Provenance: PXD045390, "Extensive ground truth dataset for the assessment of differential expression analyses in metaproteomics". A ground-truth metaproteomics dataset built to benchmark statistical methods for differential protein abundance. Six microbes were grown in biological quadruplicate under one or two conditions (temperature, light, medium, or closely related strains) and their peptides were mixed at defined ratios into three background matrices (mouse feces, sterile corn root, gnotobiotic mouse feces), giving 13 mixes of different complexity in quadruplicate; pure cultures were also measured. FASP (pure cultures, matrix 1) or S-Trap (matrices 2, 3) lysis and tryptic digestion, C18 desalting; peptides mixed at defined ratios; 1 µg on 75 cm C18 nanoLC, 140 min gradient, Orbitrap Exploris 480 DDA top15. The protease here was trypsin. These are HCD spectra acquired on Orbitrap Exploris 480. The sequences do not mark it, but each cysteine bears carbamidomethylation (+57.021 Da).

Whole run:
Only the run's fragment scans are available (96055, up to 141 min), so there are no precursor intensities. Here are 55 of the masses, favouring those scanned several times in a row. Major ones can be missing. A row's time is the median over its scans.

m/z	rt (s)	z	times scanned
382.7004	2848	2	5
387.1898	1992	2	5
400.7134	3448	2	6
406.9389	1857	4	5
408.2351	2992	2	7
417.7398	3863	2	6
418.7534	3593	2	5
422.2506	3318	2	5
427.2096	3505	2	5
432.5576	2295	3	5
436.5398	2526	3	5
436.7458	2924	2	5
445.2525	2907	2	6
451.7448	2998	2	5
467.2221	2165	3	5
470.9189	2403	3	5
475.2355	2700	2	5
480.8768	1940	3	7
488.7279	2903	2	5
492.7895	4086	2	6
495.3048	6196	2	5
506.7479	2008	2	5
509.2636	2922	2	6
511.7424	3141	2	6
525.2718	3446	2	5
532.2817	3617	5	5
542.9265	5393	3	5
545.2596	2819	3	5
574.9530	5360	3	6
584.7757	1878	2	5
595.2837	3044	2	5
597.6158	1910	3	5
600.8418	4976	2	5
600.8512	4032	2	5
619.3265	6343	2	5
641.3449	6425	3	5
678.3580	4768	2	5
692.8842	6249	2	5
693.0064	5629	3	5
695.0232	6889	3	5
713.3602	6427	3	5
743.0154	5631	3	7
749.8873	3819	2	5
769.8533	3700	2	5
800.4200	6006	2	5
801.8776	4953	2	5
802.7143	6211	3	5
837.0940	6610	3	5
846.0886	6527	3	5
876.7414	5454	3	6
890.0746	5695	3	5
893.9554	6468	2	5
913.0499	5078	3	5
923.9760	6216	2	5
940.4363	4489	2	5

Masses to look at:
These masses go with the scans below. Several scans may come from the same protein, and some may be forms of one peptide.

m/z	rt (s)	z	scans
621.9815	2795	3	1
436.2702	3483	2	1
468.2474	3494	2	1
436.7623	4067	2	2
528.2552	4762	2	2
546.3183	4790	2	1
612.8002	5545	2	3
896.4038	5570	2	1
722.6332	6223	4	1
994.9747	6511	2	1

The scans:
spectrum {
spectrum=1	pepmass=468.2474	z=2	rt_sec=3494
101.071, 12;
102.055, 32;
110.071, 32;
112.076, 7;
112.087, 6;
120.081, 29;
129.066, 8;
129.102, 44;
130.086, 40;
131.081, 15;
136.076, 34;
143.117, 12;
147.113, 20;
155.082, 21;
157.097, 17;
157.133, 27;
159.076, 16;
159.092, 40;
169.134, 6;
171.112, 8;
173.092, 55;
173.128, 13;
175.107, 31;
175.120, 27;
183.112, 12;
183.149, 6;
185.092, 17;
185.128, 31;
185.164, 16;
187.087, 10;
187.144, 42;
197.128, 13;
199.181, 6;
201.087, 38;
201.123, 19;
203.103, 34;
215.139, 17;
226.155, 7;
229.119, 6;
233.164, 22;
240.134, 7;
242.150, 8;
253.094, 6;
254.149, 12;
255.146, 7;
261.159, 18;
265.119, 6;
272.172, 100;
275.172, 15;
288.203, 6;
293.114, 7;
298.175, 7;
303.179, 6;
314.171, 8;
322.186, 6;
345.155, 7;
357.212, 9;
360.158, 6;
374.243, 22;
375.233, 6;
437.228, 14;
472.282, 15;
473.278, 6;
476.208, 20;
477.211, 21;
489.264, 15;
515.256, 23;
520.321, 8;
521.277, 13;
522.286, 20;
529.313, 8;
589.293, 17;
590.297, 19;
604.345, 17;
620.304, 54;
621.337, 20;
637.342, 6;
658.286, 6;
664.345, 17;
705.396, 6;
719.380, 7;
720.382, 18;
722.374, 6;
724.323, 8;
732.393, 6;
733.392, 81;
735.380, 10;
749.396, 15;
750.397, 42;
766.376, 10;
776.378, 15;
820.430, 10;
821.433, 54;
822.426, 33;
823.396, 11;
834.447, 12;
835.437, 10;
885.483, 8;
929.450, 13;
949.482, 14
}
Labelled peaks: 733.392 = y7, 620.304 = y6, 129.102 = y1-H2O, 130.086 = y1-NH3, 203.103 = b2, 175.107 = a2, 374.243 = y4, 147.113 = y1, 201.123 = y2-NH3, 185.092 = b2-H2O, 489.264 = y5, 275.172 = y3, 834.447 = y8, 357.212 = y4-NH3, 298.175 = b3-H2O, 360.158 = int. LMD
ID: TTLMDVGAK, 99%
From: Probable branched-chain-amino-acid aminotransferase (RL2283, Q1MGZ2, Rhizobium johnstonii)

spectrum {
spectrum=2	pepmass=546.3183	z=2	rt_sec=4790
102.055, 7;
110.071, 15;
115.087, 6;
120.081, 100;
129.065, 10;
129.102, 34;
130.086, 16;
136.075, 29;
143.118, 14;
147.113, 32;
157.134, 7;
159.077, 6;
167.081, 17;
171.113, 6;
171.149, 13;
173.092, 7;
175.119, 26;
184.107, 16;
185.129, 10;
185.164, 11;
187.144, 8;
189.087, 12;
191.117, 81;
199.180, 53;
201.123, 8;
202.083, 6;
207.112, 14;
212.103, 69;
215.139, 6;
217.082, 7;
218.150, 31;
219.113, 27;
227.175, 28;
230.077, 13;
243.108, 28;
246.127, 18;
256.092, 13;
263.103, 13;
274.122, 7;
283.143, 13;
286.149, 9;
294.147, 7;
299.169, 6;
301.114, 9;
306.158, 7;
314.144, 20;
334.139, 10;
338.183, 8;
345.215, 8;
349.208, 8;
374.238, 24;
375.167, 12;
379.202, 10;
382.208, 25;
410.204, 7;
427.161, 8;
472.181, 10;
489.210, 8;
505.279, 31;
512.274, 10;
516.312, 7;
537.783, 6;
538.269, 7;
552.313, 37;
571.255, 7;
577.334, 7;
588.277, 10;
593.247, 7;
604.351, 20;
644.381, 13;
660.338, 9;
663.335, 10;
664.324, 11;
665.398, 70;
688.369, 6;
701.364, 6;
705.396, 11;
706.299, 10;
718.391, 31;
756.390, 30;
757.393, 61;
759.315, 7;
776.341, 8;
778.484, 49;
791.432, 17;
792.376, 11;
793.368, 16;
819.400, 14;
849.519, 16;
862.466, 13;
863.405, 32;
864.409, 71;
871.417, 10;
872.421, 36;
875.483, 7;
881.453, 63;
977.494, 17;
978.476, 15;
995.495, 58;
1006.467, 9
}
Labelled peaks: 665.398 = y5, 778.484 = y6, 552.313 = y4, 136.075 = immonium Y, 243.108 = b3, 175.119 = y1, 314.144 = b4, 849.519 = y7, 129.065 = b2, 286.149 = a4, 338.183 = y2, 410.204 = b5-NH3
ID: AGNALLTIYR, 90%
From: Transmembrane protein (pRL110262, Q1M6C5, Rhizobium johnstonii)
Looks chimeric with: AFDPFYTTK (2+), giving 147.113 = y1, 219.113 = b2, 334.139 = b3, 349.208 = y3, 512.274 = y4, 756.390 = y6, 871.417 = y7

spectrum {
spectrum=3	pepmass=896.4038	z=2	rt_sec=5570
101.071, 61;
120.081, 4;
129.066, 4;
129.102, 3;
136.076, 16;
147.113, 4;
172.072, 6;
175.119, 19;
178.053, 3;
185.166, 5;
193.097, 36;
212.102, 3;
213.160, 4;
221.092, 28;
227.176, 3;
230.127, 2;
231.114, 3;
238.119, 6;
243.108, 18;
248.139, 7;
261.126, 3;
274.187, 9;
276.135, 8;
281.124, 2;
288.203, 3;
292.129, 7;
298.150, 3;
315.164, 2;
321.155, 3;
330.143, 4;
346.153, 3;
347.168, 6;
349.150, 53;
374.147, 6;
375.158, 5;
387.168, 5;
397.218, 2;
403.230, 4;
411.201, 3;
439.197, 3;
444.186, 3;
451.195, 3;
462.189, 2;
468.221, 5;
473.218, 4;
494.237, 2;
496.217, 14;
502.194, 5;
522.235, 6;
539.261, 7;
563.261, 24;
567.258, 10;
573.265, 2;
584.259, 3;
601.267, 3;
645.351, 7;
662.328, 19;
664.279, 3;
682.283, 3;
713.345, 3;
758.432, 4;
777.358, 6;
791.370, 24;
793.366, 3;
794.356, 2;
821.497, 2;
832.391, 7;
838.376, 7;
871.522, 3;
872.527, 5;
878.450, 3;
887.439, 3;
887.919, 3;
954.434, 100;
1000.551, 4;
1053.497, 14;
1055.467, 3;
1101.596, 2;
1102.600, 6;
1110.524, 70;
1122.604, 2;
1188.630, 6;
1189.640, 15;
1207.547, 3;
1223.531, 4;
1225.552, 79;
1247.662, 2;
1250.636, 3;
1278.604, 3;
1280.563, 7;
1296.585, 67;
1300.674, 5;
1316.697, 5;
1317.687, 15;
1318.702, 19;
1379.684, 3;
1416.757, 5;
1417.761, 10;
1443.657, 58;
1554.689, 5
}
Labelled peaks: 954.434 = y7, 1225.552 = y10, 1110.524 = y9, 1296.585 = y11, 101.071 = immonium Q, 1443.657 = y12, 349.150 = b3, 193.097 = a2, 221.092 = b2, 563.261 = y4, 791.370 = y6, 175.119 = y1, 662.328 = y5, 136.076 = immonium Y, 496.217 = b4, 1053.497 = y8, 567.258 = b5, 274.187 = y2, 276.135 = int. QF, 838.376 = b8, 292.129 = int. YQ, 248.139 = int. QF-CO, 539.261 = a5, 777.358 = y13-H2O 2+, 347.168 = int. QFA, 1554.689 = y13-NH3, 468.221 = a4, 120.081 = immonium F, 403.230 = y3, 321.155 = a3, 664.279 = b6-H2O, 682.283 = b6, 439.197 = int. YQF, 1207.547 = y10-H2O
ID: GYQFADGVYEVCEVR, 99%
From: Probable branched-chain-amino-acid aminotransferase (RL2283, Q1MGZ2, Rhizobium johnstonii)
Looks chimeric with: GNAMVQSTEILGHYLR (2+), giving 172.072 = b2, 243.108 = b3, 288.203 = y2, 374.147 = b4, 473.218 = b5, 645.351 = y5, 758.432 = y6, 1000.551 = y8, 1188.630 = y10, 1316.697 = y11

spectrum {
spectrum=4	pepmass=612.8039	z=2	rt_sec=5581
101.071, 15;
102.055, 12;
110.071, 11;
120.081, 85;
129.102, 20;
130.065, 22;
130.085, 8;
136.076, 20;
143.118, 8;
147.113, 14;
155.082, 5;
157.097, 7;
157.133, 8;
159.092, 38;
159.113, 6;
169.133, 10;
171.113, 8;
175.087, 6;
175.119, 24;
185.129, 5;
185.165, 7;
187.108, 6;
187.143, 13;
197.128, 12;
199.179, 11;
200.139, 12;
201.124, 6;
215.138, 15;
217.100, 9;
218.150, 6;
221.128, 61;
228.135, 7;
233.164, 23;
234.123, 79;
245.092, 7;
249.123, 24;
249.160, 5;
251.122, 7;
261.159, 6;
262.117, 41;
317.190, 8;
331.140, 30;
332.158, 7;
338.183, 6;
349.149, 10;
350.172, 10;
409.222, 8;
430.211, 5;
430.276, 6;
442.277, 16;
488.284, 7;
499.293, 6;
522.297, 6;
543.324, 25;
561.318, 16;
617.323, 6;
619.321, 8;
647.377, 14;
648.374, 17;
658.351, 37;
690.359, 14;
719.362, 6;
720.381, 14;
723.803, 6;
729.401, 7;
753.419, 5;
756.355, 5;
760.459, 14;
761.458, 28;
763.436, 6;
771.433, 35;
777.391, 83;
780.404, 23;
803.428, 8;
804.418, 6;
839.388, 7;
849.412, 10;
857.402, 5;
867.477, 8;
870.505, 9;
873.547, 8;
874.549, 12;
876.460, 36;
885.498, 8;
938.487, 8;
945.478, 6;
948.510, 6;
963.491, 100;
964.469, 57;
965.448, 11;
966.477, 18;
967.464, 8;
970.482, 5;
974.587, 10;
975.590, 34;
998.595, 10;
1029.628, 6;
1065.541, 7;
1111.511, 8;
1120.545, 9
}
Labelled peaks: 963.491 = y9, 120.081 = immonium F, 777.391 = y7, 234.123 = a2, 262.117 = b2, 876.460 = y8, 331.140 = b3-H2O, 175.119 = y1, 561.318 = y5, 690.359 = y6, 102.055 = immonium E, 349.149 = b3, 317.190 = y3, 245.092 = b2-NH3, 430.276 = y4, 945.478 = y9-H2O, 430.211 = b4-H2O
ID: NFSVSEMLAAR, 99%
From: Probable branched-chain-amino-acid aminotransferase (RL2283, Q1MGZ2, Rhizobium johnstonii)
Looks chimeric with: SLHAISGGGWVIDTPGIR (3+), giving 201.124 = b2, 338.183 = b3, 409.222 = b4, 442.277 = y4, 543.324 = y5, 658.351 = y6, 771.433 = y7, 780.404 = b9, 870.505 = y8, 966.477 = b10, 1065.541 = b11

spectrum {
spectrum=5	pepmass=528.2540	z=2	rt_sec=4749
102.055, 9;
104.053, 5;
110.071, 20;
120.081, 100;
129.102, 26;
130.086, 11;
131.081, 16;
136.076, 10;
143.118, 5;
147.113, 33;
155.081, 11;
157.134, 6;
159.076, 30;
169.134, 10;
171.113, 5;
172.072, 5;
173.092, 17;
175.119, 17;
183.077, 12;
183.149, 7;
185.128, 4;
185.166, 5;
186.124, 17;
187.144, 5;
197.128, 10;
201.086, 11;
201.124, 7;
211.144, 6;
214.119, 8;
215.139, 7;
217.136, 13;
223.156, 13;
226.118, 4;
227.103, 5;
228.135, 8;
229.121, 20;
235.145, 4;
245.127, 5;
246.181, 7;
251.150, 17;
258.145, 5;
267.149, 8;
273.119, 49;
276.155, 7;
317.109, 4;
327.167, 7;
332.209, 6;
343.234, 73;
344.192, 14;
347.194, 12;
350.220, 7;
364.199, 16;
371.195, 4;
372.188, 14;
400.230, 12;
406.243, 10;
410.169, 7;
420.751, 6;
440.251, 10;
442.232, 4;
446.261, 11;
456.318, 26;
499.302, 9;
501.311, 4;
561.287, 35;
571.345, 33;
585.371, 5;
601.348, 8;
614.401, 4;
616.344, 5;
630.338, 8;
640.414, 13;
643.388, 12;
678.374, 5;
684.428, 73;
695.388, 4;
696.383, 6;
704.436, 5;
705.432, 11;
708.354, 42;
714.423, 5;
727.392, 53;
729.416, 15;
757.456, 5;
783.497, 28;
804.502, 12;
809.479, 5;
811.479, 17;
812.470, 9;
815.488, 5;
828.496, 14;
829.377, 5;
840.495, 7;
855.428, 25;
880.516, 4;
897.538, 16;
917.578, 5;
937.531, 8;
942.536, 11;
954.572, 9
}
Labelled peaks: 120.081 = immonium F, 708.354 = y6, 561.287 = y5, 147.113 = y1, 129.102 = y1-H2O, 855.428 = y7, 173.092 = a2, 183.077 = b2-H2O, 347.194 = y3, 446.261 = y4, 201.086 = b2, 130.086 = y1-NH3, 102.055 = a1, 276.155 = y2, 410.169 = int. FFD, 258.145 = y2-H2O
ID: EAFFDVAEK, 99%
From: Probable branched-chain-amino-acid aminotransferase (RL2283, Q1MGZ2, Rhizobium johnstonii)
Looks chimeric with: TGNVLDIPVK (2+), giving 159.076 = b2, 246.181 = y2, 273.119 = b3, 343.234 = y3, 372.188 = b4, 456.318 = y4, 571.345 = y5, 684.428 = y6, 783.497 = y7, 897.538 = y8

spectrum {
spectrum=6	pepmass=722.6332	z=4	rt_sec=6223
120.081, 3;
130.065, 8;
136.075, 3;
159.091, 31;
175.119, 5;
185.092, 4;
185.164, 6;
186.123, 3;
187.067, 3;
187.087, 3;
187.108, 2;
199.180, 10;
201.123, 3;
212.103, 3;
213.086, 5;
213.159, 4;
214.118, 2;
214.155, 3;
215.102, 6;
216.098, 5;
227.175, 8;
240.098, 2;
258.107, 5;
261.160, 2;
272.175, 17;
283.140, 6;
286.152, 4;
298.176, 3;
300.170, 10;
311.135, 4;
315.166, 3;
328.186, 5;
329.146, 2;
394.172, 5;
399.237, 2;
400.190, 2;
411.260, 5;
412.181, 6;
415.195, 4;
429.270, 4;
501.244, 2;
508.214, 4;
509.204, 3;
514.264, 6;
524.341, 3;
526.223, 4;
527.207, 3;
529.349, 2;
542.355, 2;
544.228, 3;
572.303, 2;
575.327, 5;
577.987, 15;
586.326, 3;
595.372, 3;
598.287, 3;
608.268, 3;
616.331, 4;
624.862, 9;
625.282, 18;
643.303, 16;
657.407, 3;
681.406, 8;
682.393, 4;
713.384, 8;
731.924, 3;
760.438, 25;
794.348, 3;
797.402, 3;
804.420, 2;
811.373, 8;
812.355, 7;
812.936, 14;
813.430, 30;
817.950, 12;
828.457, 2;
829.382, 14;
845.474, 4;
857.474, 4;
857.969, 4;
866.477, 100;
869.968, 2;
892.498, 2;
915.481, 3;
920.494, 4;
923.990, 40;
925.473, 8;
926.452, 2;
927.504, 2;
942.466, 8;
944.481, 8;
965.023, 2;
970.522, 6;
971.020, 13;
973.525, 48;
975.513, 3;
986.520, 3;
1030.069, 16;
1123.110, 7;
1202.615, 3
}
Labelled peaks: 866.477 = y16 2+, 973.525 = y18 2+, 923.990 = y17 2+, 159.091 = immonium W, 760.438 = y14 2+, 272.175 = int. WI-CO, 1030.069 = y19 2+, 643.303 = b7, 577.987 = y16 3+, 829.382 = b8, 817.950 = y15 2+, 199.180 = int. IL-CO, 300.170 = int. WI, 624.862 = y11 2+, 942.466 = b9, 681.406 = y12 2+, 811.373 = b8-H2O, 227.175 = int. IL, 812.355 = b8-NH3, 1123.110 = y20 2+, 215.102 = int. VD, 514.264 = int. WIVD, 185.164 = int. IV-CO, 412.181 = b5-H2O, 213.086 = int. DP, 258.107 = b3, 175.119 = y1, 216.098 = int. TN, 575.327 = y10 2+, 328.186 = int. IVD, 857.969 = y16-NH3 2+, 311.135 = b4-H2O, 616.331 = y17 3+, 185.092 = int. DP-CO, 526.223 = b6-H2O, 857.474 = y16-H2O 2+, 213.159 = int. IV, 186.123 = int. NV-CO, 915.481 = y17-NH3 2+, 731.924 = y13 2+, 595.372 = y5, 527.207 = b6-NH3, 201.123 = int. VT, 315.166 = int. TNV, 399.237 = int. VWI, 214.118 = int. NV, 501.244 = int. TNVW, 329.146 = b4, 187.108 = int. VD-CO, 892.498 = y8, 240.098 = b3-H2O
ID: EGAATNVWIVDPDGTLVTRPAEHGILR, 99%
From: Probable branched-chain-amino-acid aminotransferase (RL2283, Q1MGZ2, Rhizobium johnstonii)

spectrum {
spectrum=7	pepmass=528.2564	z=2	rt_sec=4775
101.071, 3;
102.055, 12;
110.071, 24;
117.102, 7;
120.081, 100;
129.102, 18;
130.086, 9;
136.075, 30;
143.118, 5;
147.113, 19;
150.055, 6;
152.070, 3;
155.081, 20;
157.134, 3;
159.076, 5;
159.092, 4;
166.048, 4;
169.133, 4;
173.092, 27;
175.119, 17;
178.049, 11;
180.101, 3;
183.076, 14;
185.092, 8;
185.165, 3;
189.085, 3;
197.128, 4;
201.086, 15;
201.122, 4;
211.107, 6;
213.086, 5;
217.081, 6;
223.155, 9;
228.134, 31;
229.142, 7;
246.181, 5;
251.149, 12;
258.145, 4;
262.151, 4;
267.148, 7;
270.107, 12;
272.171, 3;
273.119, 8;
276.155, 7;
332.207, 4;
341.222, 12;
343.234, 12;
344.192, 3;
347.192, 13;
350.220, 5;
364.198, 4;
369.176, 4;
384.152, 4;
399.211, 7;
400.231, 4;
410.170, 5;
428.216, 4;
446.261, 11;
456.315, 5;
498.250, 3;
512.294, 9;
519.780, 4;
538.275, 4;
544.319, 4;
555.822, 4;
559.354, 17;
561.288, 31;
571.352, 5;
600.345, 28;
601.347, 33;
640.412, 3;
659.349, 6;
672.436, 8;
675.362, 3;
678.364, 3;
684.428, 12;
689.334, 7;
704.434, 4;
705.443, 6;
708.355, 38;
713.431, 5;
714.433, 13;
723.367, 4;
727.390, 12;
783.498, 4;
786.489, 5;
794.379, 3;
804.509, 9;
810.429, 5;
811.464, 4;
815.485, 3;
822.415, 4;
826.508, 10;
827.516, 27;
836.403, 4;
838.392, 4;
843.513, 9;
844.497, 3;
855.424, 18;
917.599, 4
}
Same precursor as scan 5 and at about the same time. Shared peaks include that scan's b2, y1, y2, y3, y4, y5, y6 and y7.
Labelled peaks: 120.081 = immonium F, 708.355 = y6, 561.288 = y5, 173.092 = a2, 147.113 = y1, 129.102 = y1-H2O, 855.424 = y7, 201.086 = b2, 183.076 = b2-H2O, 347.192 = y3, 102.055 = a1, 446.261 = y4, 130.086 = y1-NH3, 276.155 = y2, 410.170 = int. FFD, 838.392 = y7-NH3, 258.145 = y2-H2O, 428.216 = y7 2+
ID: EAFFDVAEK, 99%
From: Probable branched-chain-amino-acid aminotransferase (RL2283, Q1MGZ2, Rhizobium johnstonii)
Looks chimeric with: TGNVLDIPVK (2+), giving 159.076 = b2, 246.181 = y2, 273.119 = b3, 343.234 = y3, 456.315 = y4, 684.428 = y6, 783.498 = y7

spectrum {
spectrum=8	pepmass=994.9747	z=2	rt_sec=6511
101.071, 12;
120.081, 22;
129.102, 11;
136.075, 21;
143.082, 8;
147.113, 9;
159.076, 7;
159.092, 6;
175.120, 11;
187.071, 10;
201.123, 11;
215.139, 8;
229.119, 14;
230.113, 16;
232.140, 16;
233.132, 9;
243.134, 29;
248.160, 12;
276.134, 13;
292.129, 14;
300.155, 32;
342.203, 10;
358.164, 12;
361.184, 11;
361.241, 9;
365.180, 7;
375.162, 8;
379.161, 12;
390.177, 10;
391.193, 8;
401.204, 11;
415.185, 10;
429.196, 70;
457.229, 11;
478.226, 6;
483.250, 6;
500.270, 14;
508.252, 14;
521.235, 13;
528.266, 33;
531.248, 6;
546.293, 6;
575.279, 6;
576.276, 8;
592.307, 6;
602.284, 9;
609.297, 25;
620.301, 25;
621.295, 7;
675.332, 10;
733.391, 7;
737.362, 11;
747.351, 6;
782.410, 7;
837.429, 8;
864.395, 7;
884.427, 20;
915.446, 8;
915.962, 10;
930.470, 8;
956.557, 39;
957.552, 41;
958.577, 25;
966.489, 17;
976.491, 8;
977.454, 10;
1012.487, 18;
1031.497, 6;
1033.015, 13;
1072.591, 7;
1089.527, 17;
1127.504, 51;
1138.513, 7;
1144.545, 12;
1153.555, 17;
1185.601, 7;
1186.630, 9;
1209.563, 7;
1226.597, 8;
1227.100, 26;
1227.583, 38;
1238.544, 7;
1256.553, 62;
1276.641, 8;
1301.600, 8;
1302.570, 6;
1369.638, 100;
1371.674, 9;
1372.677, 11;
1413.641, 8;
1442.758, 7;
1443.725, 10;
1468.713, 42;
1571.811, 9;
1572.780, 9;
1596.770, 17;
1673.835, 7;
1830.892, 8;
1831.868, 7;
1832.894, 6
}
Labelled peaks: 1369.638 = y11, 1256.553 = y10, 1127.504 = y9, 1468.713 = y12, 609.297 = y5, 620.301 = b6, 120.081 = immonium F, 136.075 = immonium Y, 884.427 = y7, 1012.487 = y8, 1596.770 = y13, 232.140 = y2, 230.113 = b3, 508.252 = y4, 521.235 = b5, 379.161 = int. SYQ, 101.071 = immonium Q, 457.229 = int. VLED, 175.120 = y1, 737.362 = y6, 361.184 = y3, 342.203 = int. VLE, 977.454 = b9, 602.284 = b6-H2O, 375.162 = b4-H2O, 143.082 = b2, 733.391 = b7, 1238.544 = y10-H2O, 478.226 = int. SYQV, 592.307 = a6
ID: AASYQVLEDQFQTFEGR, 99%
From: Transmembrane protein (pRL110262, Q1M6C5, Rhizobium johnstonii)
Looks chimeric with: ADIEVFQNMTGTTGAAWNDPVRGGELTK (3+), giving 147.113 = y1, 187.071 = b2, 248.160 = y2, 300.155 = b3, 429.196 = b4, 528.266 = b5, 675.332 = b6, 956.557 = y9

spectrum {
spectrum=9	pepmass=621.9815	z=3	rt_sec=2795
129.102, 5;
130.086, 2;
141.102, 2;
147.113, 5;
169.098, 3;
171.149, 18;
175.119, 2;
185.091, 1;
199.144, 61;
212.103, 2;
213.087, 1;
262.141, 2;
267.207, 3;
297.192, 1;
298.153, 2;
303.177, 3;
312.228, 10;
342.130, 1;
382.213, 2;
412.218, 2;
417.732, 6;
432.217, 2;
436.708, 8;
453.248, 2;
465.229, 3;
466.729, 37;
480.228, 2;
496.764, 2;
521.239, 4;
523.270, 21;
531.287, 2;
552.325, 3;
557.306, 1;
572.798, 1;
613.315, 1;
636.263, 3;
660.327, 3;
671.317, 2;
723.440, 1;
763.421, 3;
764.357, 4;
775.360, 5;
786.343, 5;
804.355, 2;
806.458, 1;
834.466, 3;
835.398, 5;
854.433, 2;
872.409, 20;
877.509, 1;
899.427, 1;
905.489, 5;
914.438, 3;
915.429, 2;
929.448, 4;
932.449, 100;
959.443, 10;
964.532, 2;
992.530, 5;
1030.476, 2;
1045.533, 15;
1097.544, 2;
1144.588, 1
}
Labelled peaks: 872.409 = y7, 959.443 = y8, 436.708 = y7 2+, 417.732 = b8 2+, 775.360 = y6, 992.530 = b10, 905.489 = b9, 834.466 = b8, 660.327 = y5, 763.421 = b7, 552.325 = b5, 303.177 = y2, 480.228 = y8 2+, 964.532 = a10, 175.119 = y1, 1030.476 = y9, 531.287 = y4, 432.217 = y3, 382.213 = b7 2+, 453.248 = b9 2+, 496.764 = b10 2+, 806.458 = a8, 342.130 = int. PDE
ID: LNRPAPNAASPDEVEQR, 99%
From: Transmembrane protein (pRL110262, Q1M6C5, Rhizobium johnstonii)
Looks chimeric with: VVIPAKDMQDK (2+), giving 147.113 = y1, 199.144 = b2, 262.141 = y2, 312.228 = b3, 521.239 = y4, 636.263 = y5, 723.440 = b7, 764.357 = y6, 835.398 = y7, 932.449 = y8, 1045.533 = y9

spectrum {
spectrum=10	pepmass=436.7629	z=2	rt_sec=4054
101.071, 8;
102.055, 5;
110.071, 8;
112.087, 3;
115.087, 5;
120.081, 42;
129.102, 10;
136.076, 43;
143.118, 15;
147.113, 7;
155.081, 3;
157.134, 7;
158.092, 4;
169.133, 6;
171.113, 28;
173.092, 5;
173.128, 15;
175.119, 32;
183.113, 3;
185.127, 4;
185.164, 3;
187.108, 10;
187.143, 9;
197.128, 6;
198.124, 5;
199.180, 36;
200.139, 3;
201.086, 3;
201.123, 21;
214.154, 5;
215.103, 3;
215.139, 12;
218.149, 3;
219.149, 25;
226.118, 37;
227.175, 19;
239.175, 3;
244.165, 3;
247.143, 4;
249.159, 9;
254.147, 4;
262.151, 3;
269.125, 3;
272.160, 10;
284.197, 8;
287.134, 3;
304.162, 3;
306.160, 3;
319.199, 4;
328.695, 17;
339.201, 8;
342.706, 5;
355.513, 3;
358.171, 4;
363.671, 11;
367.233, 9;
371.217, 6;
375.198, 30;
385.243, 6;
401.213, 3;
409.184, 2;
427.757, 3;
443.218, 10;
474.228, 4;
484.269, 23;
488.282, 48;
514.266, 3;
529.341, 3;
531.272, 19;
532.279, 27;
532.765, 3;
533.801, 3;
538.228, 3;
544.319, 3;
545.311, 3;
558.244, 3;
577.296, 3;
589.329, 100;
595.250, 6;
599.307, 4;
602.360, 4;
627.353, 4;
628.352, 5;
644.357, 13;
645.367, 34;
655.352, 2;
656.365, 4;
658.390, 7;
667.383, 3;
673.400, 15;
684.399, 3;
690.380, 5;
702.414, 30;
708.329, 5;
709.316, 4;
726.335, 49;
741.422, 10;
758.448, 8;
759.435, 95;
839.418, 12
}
Labelled peaks: 589.329 = y5, 759.435 = y7, 488.282 = y4, 175.119 = y1, 375.198 = y3, 702.414 = y6, 171.113 = b2, 143.118 = a2, 272.160 = int. GLT, 741.422 = y7-H2O, 367.233 = b4-H2O, 284.197 = b3, 371.217 = y7-H2O 2+, 385.243 = b4, 342.706 = y6-H2O 2+, 102.055 = immonium E, 158.092 = y1-NH3, 254.147 = int. GLT-H2O, 358.171 = y3-NH3, 304.162 = y2, 427.757 = parent-H2O 2+, 287.134 = y2-NH3, 684.399 = y6-H2O, 112.087 = immonium R-NH3
ID: LGLTIAER, 99%
From: Probable branched-chain-amino-acid aminotransferase (RL2283, Q1MGZ2, Rhizobium johnstonii)
Looks chimeric with: VFPQIPADHMR (3+), giving 247.143 = b2, 306.160 = y2, 443.218 = y3, 558.244 = y4, 726.335 = y6, 839.418 = y7

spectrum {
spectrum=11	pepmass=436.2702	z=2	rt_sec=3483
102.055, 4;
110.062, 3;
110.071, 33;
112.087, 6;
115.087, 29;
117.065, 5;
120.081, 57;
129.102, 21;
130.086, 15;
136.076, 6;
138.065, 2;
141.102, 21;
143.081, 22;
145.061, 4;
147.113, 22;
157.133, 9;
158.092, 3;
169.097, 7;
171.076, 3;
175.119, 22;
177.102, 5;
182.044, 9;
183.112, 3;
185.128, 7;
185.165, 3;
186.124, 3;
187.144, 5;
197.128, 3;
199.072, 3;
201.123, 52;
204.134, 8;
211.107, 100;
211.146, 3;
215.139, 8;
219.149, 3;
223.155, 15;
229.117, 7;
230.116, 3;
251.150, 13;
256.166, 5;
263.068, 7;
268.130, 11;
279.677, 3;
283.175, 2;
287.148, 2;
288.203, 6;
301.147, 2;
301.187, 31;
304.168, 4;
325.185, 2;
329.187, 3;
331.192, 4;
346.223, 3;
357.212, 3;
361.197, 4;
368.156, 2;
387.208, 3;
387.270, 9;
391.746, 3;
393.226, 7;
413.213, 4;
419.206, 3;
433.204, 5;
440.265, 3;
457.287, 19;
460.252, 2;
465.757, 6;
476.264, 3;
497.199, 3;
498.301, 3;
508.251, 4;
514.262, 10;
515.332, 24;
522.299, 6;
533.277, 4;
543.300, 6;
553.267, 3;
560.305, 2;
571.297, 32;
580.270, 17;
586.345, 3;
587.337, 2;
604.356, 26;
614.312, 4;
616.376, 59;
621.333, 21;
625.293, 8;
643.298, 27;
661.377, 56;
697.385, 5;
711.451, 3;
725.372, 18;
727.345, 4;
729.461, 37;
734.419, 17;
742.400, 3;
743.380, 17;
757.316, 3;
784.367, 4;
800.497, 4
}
Labelled peaks: 616.376 = y5, 729.461 = y6, 115.087 = a2, 515.332 = y4, 175.119 = y1, 143.081 = b2, 387.270 = y3, 288.203 = y2, 112.087 = immonium R-NH3, 256.166 = b3, 800.497 = y7, 711.451 = y6-H2O, 391.746 = y7-H2O 2+, 158.092 = y1-NH3, 357.212 = b4, 498.301 = y4-NH3
ID: AALTQVIR, 99%
From: Probable branched-chain-amino-acid aminotransferase (RL2283, Q1MGZ2, Rhizobium johnstonii)

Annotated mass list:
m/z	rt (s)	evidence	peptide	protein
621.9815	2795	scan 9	LNRPAPNAASPDEVEQR	Transmembrane protein (Q1M6C5)
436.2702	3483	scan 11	AALTQVIR	Probable branched-chain-amino-acid aminotransferase (Q1MGZ2)
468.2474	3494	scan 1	TTLMDVGAK	Probable branched-chain-amino-acid aminotransferase (Q1MGZ2)
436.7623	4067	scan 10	LGLTIAER	Probable branched-chain-amino-acid aminotransferase (Q1MGZ2)
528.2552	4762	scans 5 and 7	EAFFDVAEK	Probable branched-chain-amino-acid aminotransferase (Q1MGZ2)
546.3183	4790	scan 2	AGNALLTIYR	Transmembrane protein (Q1M6C5)
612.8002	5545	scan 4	NFSVSEMLAAR	Probable branched-chain-amino-acid aminotransferase (Q1MGZ2)
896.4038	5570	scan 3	GYQFADGVYEVCEVR	Probable branched-chain-amino-acid aminotransferase (Q1MGZ2)
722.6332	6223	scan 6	EGAATNVWIVDPDGTLVTRPAEHGILR	Probable branched-chain-amino-acid aminotransferase (Q1MGZ2)
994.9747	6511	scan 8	AASYQVLEDQFQTFEGR	Transmembrane protein (Q1M6C5)

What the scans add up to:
- Scans 1, 3, 4, 5, 6, 7, 10 and 11: 7 peptides of Probable branched-chain-amino-acid aminotransferase (RL2283, Q1MGZ2, Rhizobium johnstonii). These scans cover residues 25-39, 69-76, 182-208, 213-240 and 276-284 of its 287 residues.
- Scans 2, 8 and 9: 3 peptides of Transmembrane protein (pRL110262, Q1M6C5, Rhizobium johnstonii). These scans cover residues 51-67, 77-93 and 387-396 of its 482 residues.